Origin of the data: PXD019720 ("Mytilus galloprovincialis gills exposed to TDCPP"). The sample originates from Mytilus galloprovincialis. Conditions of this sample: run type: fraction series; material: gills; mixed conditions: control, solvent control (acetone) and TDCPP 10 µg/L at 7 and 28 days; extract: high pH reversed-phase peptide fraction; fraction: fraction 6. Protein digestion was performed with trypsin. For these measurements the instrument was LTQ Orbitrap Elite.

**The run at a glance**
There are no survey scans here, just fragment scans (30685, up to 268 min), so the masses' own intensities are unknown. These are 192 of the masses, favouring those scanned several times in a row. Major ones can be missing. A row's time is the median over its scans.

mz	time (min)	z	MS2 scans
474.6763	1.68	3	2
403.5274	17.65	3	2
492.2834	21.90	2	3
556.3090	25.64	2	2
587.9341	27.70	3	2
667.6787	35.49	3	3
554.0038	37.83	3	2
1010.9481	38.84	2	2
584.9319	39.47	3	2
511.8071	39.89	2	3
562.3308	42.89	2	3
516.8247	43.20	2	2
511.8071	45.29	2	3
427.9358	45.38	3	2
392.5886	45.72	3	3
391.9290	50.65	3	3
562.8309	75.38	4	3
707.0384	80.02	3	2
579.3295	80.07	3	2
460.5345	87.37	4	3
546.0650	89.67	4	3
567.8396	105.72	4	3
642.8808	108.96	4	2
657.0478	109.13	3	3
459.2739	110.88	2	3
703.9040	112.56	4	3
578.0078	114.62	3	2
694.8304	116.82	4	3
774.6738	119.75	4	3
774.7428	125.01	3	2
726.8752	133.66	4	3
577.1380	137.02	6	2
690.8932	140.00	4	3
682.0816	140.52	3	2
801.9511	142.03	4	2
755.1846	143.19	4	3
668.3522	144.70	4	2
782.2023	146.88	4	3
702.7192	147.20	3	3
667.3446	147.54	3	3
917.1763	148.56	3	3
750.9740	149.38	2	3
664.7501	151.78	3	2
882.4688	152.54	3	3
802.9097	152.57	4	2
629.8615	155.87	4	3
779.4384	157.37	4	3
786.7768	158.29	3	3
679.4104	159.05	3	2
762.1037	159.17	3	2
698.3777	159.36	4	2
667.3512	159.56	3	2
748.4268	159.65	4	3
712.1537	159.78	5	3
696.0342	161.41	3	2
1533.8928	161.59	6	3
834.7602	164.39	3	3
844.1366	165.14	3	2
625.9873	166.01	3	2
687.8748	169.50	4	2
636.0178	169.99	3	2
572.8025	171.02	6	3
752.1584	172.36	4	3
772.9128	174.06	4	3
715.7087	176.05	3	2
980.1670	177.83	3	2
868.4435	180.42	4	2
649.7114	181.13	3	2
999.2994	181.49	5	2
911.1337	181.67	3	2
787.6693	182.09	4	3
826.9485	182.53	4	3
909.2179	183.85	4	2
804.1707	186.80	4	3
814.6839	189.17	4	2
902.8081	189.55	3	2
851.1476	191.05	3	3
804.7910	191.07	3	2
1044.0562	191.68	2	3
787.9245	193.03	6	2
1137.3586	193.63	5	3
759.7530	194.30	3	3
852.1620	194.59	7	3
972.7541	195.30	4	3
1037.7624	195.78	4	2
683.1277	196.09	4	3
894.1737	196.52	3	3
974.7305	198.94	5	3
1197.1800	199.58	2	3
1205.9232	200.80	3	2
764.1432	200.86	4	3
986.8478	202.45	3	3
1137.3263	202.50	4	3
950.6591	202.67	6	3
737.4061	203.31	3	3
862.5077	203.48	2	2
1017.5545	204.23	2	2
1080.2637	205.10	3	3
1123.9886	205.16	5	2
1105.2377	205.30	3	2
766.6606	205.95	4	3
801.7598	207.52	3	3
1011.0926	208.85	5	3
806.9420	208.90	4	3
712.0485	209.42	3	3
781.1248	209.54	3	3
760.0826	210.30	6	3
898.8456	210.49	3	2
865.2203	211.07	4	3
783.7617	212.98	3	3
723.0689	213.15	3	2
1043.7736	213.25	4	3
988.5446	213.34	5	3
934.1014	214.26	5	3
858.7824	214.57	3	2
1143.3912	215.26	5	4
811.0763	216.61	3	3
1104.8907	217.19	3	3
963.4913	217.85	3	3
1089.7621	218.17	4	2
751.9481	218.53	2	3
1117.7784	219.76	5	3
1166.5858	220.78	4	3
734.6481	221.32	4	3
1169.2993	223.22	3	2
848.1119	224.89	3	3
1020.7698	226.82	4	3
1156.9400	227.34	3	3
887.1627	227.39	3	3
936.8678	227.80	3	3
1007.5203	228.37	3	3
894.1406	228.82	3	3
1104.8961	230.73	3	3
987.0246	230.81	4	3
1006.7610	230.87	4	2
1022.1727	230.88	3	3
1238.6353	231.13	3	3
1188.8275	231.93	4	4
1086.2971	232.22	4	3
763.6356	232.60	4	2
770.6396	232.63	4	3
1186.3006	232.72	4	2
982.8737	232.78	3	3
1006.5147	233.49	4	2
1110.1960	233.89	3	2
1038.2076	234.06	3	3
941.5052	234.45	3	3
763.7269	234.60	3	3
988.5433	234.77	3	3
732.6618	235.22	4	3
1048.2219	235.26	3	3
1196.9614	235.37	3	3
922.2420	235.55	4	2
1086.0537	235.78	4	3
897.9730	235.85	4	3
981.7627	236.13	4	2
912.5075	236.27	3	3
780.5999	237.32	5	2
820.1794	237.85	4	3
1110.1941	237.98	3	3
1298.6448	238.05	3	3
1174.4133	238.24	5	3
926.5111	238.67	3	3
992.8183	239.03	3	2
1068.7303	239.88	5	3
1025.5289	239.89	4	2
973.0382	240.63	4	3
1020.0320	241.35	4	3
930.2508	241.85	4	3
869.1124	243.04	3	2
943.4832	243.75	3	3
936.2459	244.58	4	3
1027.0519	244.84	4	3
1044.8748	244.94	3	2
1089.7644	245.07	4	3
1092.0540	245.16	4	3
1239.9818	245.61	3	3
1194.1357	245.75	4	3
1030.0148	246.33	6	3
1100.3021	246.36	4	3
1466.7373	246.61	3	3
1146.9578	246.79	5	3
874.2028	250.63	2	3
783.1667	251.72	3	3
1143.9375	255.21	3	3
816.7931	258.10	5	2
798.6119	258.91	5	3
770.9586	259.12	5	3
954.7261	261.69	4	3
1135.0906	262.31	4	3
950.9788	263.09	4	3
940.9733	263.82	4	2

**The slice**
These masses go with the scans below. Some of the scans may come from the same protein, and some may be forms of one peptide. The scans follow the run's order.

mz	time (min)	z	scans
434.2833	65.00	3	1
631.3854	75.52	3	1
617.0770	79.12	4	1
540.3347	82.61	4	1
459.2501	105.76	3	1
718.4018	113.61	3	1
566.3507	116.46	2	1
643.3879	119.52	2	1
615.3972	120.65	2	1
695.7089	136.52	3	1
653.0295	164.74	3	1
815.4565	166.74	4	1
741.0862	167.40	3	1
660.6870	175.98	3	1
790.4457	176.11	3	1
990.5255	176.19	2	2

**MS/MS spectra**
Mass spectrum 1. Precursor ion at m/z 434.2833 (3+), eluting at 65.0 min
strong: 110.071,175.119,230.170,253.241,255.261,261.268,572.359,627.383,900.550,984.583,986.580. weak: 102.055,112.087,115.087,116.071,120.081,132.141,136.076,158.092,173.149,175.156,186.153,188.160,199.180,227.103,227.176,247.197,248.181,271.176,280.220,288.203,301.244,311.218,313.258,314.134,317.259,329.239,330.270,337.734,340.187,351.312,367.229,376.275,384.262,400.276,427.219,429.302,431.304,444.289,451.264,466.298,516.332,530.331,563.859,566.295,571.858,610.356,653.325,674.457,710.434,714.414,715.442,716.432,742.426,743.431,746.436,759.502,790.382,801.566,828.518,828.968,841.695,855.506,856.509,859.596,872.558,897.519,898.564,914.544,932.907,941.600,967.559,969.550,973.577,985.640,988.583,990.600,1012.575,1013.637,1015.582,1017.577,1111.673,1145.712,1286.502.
Sequence: (+229.16)-K(+229.16)SPELLR 0.99
Protein: OTU domain-containing protein (MGAL_10B059313, A0A8B6EVV0)
Peak labels: y1 175.119, intact tag 230.170, b4 900.550, y5 627.383, y6 714.414, b5 1013.637, a4 872.558, y1-NH3 158.092, y2-NH3 271.176, Imm-R-NH3 112.087, a5 985.640, y5-NH3 610.356, b2²⁺ 337.734, y2 288.203, y3-NH3 384.262, b2 674.457, y4 530.331, b6²⁺ 563.859, Imm-E 102.055

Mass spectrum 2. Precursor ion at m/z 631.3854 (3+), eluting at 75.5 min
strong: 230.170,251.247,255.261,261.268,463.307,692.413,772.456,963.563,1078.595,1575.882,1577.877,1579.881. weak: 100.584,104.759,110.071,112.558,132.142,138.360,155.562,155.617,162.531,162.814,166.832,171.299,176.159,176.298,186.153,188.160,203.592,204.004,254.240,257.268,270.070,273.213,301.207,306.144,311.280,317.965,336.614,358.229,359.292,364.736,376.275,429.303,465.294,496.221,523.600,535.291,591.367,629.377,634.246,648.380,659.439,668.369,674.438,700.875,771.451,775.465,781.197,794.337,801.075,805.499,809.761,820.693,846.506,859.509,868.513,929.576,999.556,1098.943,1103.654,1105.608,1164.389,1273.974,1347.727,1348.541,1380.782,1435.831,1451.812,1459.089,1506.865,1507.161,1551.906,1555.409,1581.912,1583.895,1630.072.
Sequence: (+229.16)-AGVK(+229.16)N(+0.98)GTLTQSK(+229.16) 0.99
Protein: Histone H1/5 (MGAL_10B007301, A0A8B6ETA9)
Peak labels: y7 963.563, intact tag 230.170, y8 1078.595, y4 692.413, y2 463.307, y1 376.275, y3 591.367, b2 358.229, b5²⁺ 465.294, a3 429.303, b5 929.576, b1 301.207, y5 805.499, a1 273.213, GVK(+229.16)N(+0.98) internal 629.377

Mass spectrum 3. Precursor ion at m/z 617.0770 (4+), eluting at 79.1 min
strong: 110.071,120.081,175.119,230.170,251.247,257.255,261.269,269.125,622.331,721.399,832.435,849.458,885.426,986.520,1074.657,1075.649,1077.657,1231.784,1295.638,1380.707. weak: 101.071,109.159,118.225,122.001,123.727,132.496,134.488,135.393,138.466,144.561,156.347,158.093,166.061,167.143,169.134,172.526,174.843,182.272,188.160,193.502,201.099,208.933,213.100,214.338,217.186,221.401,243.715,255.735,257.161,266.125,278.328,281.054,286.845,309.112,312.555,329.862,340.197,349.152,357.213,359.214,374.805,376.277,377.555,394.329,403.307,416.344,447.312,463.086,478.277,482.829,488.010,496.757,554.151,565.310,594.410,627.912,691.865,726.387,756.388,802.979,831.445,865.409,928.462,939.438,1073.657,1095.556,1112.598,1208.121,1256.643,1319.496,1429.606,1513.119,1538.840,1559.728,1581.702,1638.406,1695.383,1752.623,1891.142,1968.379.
Sequence: (+229.16)-ENSGREPLPGNVHQVGSGFVR 0.99
Protein: Protein phosphatase 1 regulatory subunit 32 (MGAL_10B083336, A0A8B6DUH0)
Peak labels: Imm-H 110.071, y7 721.399, y6 622.331, y8 849.458, y8-NH3 832.435, b11 1380.707, intact tag 230.170, y9 986.520, b6-NH3 885.426, y1 175.119, PGN internal 269.125, Imm-F 120.081, b8-NH3 1095.556, y1-NH3 158.093, GSGF internal 349.152, b5-NH3 756.388, y5 565.310, b1 359.214, y12 1256.643, HQ internal 266.125, b8 1112.598, y8-H2O 831.445, y2-NH3 257.161, Imm-Q 101.071, y4 478.277

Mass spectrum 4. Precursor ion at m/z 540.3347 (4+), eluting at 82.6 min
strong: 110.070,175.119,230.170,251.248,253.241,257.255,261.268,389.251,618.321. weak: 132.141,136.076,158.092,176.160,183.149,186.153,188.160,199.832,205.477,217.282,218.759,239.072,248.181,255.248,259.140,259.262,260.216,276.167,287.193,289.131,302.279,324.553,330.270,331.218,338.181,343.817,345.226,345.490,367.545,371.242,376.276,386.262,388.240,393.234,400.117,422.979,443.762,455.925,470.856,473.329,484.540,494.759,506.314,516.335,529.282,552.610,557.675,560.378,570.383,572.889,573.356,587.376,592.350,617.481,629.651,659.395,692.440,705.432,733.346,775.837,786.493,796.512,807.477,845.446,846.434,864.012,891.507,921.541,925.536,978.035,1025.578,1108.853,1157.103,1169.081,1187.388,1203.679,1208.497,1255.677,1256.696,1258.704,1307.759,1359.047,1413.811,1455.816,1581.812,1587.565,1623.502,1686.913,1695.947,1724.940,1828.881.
Sequence: (+229.16)-GTK(+229.16)PIK(+229.16)LDNDITR 0.90
Protein: Fumarylacetoacetase (MGAL_10B012253, A0A8B6HBA9)
Peak labels: intact tag 230.170, y1 175.119, y3 389.251, y5 618.321, y7 846.434, y2-NH3 259.140, y1-NH3 158.092, y6 733.346, y2 276.167, b2 388.240, y8 1203.679, b1 287.193, y3-H2O 371.242

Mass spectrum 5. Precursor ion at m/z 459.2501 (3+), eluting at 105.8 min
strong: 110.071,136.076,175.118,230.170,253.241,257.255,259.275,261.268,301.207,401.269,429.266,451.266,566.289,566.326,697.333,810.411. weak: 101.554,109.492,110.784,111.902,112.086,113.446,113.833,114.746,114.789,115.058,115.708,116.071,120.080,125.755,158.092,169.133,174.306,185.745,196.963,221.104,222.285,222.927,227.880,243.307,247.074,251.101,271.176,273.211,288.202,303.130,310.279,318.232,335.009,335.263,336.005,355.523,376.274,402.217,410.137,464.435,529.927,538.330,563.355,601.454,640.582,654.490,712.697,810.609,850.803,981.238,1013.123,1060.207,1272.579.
Sequence: (+229.16)-AQHIMDYLR 0.99
Protein: Stimulator of interferon protein 1 (A0A0C5Q4H8)
Peak labels: b2 429.266, Imm-H 110.071, y5 697.333, b1 301.207, intact tag 230.170, y3 451.266, y1 175.118, b3 566.326, y4 566.289, a2 401.269, Imm-Y 136.076, y6 810.411, MD internal 247.074, MDY internal 410.137, a3 538.330, y2-NH3 271.176, y1-NH3 158.092, y2 288.202, a1 273.211, Imm-R-NH3 112.086

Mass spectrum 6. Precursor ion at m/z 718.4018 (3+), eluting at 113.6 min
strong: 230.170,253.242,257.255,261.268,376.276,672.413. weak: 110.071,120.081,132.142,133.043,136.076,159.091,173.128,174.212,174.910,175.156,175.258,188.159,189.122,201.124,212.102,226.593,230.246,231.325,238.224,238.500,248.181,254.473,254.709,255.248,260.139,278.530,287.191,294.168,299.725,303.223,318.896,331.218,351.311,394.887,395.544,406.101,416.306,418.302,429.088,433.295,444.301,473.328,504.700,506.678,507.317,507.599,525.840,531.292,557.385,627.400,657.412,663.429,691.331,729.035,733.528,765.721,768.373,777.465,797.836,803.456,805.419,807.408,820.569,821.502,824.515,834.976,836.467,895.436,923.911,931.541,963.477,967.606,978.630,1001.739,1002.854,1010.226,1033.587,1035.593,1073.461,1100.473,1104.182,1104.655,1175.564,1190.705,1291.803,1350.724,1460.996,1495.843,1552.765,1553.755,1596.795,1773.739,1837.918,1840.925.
Sequence: no confident match

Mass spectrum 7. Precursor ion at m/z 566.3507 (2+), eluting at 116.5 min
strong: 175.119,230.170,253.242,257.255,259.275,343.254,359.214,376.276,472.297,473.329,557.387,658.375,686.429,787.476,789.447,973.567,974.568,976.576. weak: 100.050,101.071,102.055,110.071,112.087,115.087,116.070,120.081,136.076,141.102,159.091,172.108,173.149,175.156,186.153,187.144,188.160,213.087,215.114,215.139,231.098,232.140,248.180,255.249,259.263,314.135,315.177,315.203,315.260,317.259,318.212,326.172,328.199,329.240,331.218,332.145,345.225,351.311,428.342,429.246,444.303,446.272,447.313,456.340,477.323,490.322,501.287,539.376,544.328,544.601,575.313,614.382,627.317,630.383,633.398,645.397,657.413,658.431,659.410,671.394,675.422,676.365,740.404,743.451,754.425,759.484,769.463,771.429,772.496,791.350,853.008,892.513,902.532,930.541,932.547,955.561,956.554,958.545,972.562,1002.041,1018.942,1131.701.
Sequence: (+229.16)-LLTETLGR 0.99
Protein: Cleavage and polyadenylation specificity factor subunit 5 (MGAL_10B010770, A0A8B6C639)
Peak labels: intact tag 230.170, b4 686.429, y7 789.447, b5 787.476, y1 175.119, b1 343.254, b3 557.387, b2 456.340, p 1131.701, a1 315.260, y4 446.272, y2-NH3 215.114, y6 676.365, a5 759.484, b5-H2O 769.463, y2 232.140, y3-NH3 328.199, Imm-R-NH3 112.087, a4 658.431, y3 345.225, Imm-E 102.055, a2 428.342, y7-H2O 771.429, y5 575.313, y4-NH3 429.246, b3-H2O 539.376

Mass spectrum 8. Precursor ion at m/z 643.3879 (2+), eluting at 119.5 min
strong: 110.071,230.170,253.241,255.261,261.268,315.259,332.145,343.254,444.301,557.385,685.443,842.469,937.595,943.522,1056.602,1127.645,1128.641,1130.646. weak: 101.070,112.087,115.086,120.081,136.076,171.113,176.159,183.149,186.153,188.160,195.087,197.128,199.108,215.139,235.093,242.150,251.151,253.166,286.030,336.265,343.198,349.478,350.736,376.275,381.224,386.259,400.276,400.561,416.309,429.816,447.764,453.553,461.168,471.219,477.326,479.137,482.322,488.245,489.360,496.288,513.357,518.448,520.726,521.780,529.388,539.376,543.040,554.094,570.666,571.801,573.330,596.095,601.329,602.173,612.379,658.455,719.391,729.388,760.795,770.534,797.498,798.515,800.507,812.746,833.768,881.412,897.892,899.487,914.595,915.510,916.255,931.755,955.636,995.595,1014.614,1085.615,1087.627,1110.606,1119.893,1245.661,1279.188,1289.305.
Sequence: (+229.16)-ITLQIRPTD 0.99
Protein: Centriolar protein POC1 (MGAL_10B091390, A0A8B6GCW0)
Peak labels: intact tag 230.170, b4 685.443, y8 943.522, b3 557.385, a1 315.259, b1 343.254, y3 332.145, b2 444.301, b6-NH3 937.595, y7 842.469, Imm-Q 101.070, y4-NH3 471.219, b3-H2O 539.376, Imm-R-NH3 112.087, y4 488.245, y5 601.329, a3 529.388, a2 416.309, y6 729.388, y2 235.093, TLQ internal 343.198

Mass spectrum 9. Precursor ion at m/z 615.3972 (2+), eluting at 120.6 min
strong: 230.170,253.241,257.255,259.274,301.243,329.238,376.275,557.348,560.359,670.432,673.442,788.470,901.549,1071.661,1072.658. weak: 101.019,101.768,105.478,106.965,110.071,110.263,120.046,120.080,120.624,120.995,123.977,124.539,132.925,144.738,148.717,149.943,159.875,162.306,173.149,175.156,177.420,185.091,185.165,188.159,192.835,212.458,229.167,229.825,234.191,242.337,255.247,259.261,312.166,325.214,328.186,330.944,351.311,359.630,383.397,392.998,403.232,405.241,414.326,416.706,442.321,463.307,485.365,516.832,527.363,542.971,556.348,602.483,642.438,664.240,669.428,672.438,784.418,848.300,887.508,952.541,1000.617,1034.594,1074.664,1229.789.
Sequence: (+229.16)-VIDIPSK(+229.16) 0.99
Protein: Selenium-binding protein 1 (MGAL_10B044391, A0A8B6CP85)
Peak labels: b3 557.348, y3 560.359, intact tag 230.170, b1 329.238, y4 673.442, a1 301.243, b4 670.432, y6 901.549, y5 788.470, y1 376.275, b2 442.321, p 1229.789, y2 463.307, a4 642.438, a2 414.326, PS internal 185.091

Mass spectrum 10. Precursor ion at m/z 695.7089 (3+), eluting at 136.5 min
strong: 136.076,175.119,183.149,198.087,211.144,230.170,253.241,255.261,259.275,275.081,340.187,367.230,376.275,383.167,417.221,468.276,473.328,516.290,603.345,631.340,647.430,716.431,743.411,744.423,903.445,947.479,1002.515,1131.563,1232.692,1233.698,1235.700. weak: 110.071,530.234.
Sequence: (+229.16)-HTYLPLEVC(+57.02)NIVGGQR 0.99
Protein: Protein argonaute-1 (A0A140H128)
Peak labels: b4 744.423, intact tag 230.170, y8 903.445, b3 631.340, y7 743.411, y5 516.290, b2 468.276, Imm-Y 136.076, y10 1131.563, LP-CO internal 183.149, y9 1002.515, PLE internal 340.187, y4 417.221, a4 716.431, b1 367.230, y1 175.119, C(+57.02)N internal 275.081, a3 603.345, LP internal 211.144, Imm-H 110.071

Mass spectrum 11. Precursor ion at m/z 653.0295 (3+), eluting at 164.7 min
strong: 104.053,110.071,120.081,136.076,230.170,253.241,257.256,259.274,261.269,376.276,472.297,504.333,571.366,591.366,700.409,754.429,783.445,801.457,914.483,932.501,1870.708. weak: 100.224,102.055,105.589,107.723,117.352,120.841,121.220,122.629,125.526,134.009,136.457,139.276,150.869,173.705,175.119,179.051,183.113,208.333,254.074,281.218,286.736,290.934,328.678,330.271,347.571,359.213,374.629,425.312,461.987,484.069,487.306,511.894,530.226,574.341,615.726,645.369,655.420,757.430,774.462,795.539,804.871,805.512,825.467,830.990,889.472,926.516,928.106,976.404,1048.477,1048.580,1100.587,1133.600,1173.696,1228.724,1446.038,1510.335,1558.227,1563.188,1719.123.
Sequence: (+229.16)-EIVETMVTAYSQK(+229.16) 0.99
Protein: Protein argonaute-1 (A0A140H128)
Peak labels: b5 801.457, y3 591.366, b4 700.409, b5-H2O 783.445, b6 932.501, y4 754.429, intact tag 230.170, Imm-Y 136.076, y1 376.276, y2 504.333, b3 571.366, Imm-M 104.053, b6-H2O 914.483, b2 472.297, y6 926.516, b1 359.213, y5 825.467, y2-NH3 487.306, Imm-E 102.055, y3-NH3 574.341

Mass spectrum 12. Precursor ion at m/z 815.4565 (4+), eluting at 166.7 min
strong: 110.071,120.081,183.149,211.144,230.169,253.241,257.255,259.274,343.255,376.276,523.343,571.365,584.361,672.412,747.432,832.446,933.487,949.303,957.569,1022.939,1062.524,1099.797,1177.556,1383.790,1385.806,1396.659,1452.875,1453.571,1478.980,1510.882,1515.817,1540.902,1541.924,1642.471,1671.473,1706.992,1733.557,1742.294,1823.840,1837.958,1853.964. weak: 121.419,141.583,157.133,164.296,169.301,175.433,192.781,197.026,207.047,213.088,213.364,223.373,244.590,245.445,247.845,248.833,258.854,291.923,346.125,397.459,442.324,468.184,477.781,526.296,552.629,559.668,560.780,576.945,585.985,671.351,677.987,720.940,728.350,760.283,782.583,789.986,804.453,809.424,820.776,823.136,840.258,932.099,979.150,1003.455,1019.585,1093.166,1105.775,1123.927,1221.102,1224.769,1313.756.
Sequence: (+229.16)-IVETC(+57.02)TEDFAPLIPEK(+229.16)PLSHFK(+229.16) 0.99
Protein: Nuclear cap-binding protein subunit 1 (MGAL_10B041845, A0A8B6H214)
Peak labels: b8 1177.556, y6 957.569, Imm-F 120.081, b5 832.446, intact tag 230.169, b3 571.365, b4 672.412, y9 1540.902, y2 523.343, Imm-H 110.071, y4 747.432, y1 376.276, PEK(+229.16) internal 584.361, b1 343.255, b6 933.487, b7 1062.524, b2 442.324, TED internal 346.125

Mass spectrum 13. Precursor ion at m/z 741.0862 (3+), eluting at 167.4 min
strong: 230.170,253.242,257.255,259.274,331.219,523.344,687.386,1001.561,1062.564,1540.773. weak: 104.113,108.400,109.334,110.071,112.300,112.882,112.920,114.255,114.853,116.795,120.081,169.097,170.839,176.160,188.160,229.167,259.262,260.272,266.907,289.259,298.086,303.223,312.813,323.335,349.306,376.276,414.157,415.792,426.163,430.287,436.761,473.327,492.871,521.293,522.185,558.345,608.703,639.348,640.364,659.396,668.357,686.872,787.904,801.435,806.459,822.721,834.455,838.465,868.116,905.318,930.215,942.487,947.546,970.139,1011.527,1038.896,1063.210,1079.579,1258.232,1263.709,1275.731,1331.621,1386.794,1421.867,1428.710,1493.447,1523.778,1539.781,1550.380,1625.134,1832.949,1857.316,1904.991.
Sequence: (+229.16)-TVQEFLDK(+229.16)YDFK(+229.16) selected as M+1 0.90
Protein: Protein N-terminal asparagine amidohydrolase (MGAL_10B020285, A0A8B6F376)
Peak labels: intact tag 230.170, y2 523.344, b7 1062.564, b1 331.219, b4 687.386, b5 834.455, a5 806.459, y7 1386.794, a1 303.223, b3 558.345, y1 376.276, b2 430.287, y4 801.435, b6 947.546, Imm-F 120.081, a4 659.396

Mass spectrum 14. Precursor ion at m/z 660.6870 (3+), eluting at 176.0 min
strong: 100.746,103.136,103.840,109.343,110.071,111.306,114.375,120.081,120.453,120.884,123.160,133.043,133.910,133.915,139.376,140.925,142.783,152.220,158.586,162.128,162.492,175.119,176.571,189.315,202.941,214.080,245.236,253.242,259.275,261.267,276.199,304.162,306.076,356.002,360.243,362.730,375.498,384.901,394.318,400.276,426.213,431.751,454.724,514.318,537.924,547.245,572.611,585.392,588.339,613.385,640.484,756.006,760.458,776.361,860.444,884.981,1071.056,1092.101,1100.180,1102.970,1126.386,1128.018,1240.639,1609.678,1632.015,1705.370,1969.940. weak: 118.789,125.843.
Sequence: (+229.16)-AVNVFC(+57.02)SISLINEER 0.99
Protein: RRM domain-containing protein (MGAL_10B020971, A0A8B6BZT7)
Peak labels: b4 613.385, b3 514.318, y7 860.444, Imm-F 120.081, a4 585.392, b5 760.458, b2 400.276, y1 175.119, Imm-C(cam) 133.043, y4 547.245, y2 304.162

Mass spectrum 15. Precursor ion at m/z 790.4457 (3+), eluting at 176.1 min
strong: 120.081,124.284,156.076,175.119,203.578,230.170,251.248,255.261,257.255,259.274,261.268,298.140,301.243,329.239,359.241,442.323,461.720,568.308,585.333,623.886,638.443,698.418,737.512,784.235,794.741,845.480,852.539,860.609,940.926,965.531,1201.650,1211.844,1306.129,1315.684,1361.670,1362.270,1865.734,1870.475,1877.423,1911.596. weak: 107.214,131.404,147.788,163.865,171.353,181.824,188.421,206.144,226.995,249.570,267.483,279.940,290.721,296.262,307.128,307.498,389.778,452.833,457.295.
Sequence: (+229.16)-VIPVVDRC(+57.02)ENLFIPEALR 0.99
Protein: Stimulator of interferon protein 1 (A0A0C5Q4H8)
Peak labels: intact tag 230.170, y1 175.119, y5 585.333, b1 329.239, b2 442.323, a1 301.243, Imm-F 120.081, y10 1201.650, y7 845.480, y5-NH3 568.308, y3 359.241, PEA internal 298.140, b6 852.539, y6 698.418, b5 737.512, b4 638.443

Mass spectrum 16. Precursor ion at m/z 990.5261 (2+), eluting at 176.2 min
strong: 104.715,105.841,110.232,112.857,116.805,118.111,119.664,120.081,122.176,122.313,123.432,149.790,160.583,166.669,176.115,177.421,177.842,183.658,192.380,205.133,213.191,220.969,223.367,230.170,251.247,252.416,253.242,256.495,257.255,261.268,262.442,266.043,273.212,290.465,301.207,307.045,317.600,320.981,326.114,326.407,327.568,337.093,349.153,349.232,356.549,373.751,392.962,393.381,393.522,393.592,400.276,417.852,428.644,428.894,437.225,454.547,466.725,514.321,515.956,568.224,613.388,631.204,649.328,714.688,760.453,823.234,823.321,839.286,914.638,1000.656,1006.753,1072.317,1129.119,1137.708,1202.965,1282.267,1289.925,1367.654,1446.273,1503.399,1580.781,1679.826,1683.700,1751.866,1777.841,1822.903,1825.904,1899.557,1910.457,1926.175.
The same neutral mass as scan 14, in a different charge state and at about the same time. Recurring here: scan 14's b2, b3, b4 and b5.
Sequence: (+229.16)-AVNVFC(+57.02)SISLINEER 0.90
Protein: RRM domain-containing protein (MGAL_10B020971, A0A8B6BZT7)
Peak labels: intact tag 230.170, b1 301.207, y11 1367.654, y14 1679.826, b4 613.388, b3 514.321, b2 400.276, y13 1580.781, a1 273.212, b5 760.453, Imm-F 120.081

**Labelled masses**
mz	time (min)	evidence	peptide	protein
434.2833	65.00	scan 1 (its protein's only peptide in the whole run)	(+229.16)-K(+229.16)SPELLR	OTU domain-containing protein (A0A8B6EVV0) (rests on one peptide)
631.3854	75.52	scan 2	(+229.16)-AGVK(+229.16)N(+0.98)GTLTQSK(+229.16)	Histone H1/5 (A0A8B6ETA9)
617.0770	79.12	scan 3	(+229.16)-ENSGREPLPGNVHQVGSGFVR	Protein phosphatase 1 regulatory subunit 32 (A0A8B6DUH0)
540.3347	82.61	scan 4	(+229.16)-GTK(+229.16)PIK(+229.16)LDNDITR	Fumarylacetoacetase (A0A8B6HBA9)
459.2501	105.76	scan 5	(+229.16)-AQHIMDYLR	Stimulator of interferon protein 1 (A0A0C5Q4H8)
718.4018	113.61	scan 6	unassigned	-
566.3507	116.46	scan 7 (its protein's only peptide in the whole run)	(+229.16)-LLTETLGR	Cleavage and polyadenylation specificity factor subunit 5 (A0A8B6C639) (rests on one peptide)
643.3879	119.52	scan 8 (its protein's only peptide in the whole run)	(+229.16)-ITLQIRPTD	Centriolar protein POC1 (A0A8B6GCW0) (rests on one peptide)
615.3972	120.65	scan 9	(+229.16)-VIDIPSK(+229.16)	Selenium-binding protein 1 (A0A8B6CP85)
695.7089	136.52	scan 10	(+229.16)-HTYLPLEVC(+57.02)NIVGGQR	Protein argonaute-1 (A0A140H128)
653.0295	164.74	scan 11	(+229.16)-EIVETMVTAYSQK(+229.16)	Protein argonaute-1 (A0A140H128)
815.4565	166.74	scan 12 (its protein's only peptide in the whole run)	(+229.16)-IVETC(+57.02)TEDFAPLIPEK(+229.16)PLSHFK(+229.16)	Nuclear cap-binding protein subunit 1 (A0A8B6H214) (rests on one peptide)
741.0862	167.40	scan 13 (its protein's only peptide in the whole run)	(+229.16)-TVQEFLDK(+229.16)YDFK(+229.16) selected as M+1	Protein N-terminal asparagine amidohydrolase (A0A8B6F376) (rests on one peptide)
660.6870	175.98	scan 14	(+229.16)-AVNVFC(+57.02)SISLINEER	RRM domain-containing protein (A0A8B6BZT7)
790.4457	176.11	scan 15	(+229.16)-VIPVVDRC(+57.02)ENLFIPEALR	Stimulator of interferon protein 1 (A0A0C5Q4H8)
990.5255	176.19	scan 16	(+229.16)-AVNVFC(+57.02)SISLINEER	RRM domain-containing protein (A0A8B6BZT7)

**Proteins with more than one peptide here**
- Scans 5 and 15: 2 peptides of Stimulator of interferon protein 1 (A0A0C5Q4H8). These scans cover residues 420-428 and 496-513 of its 733 residues.
- Scans 10 and 11: 2 peptides of Protein argonaute-1 (A0A140H128). These scans cover residues 103-115 and 369-384 of its 892 residues.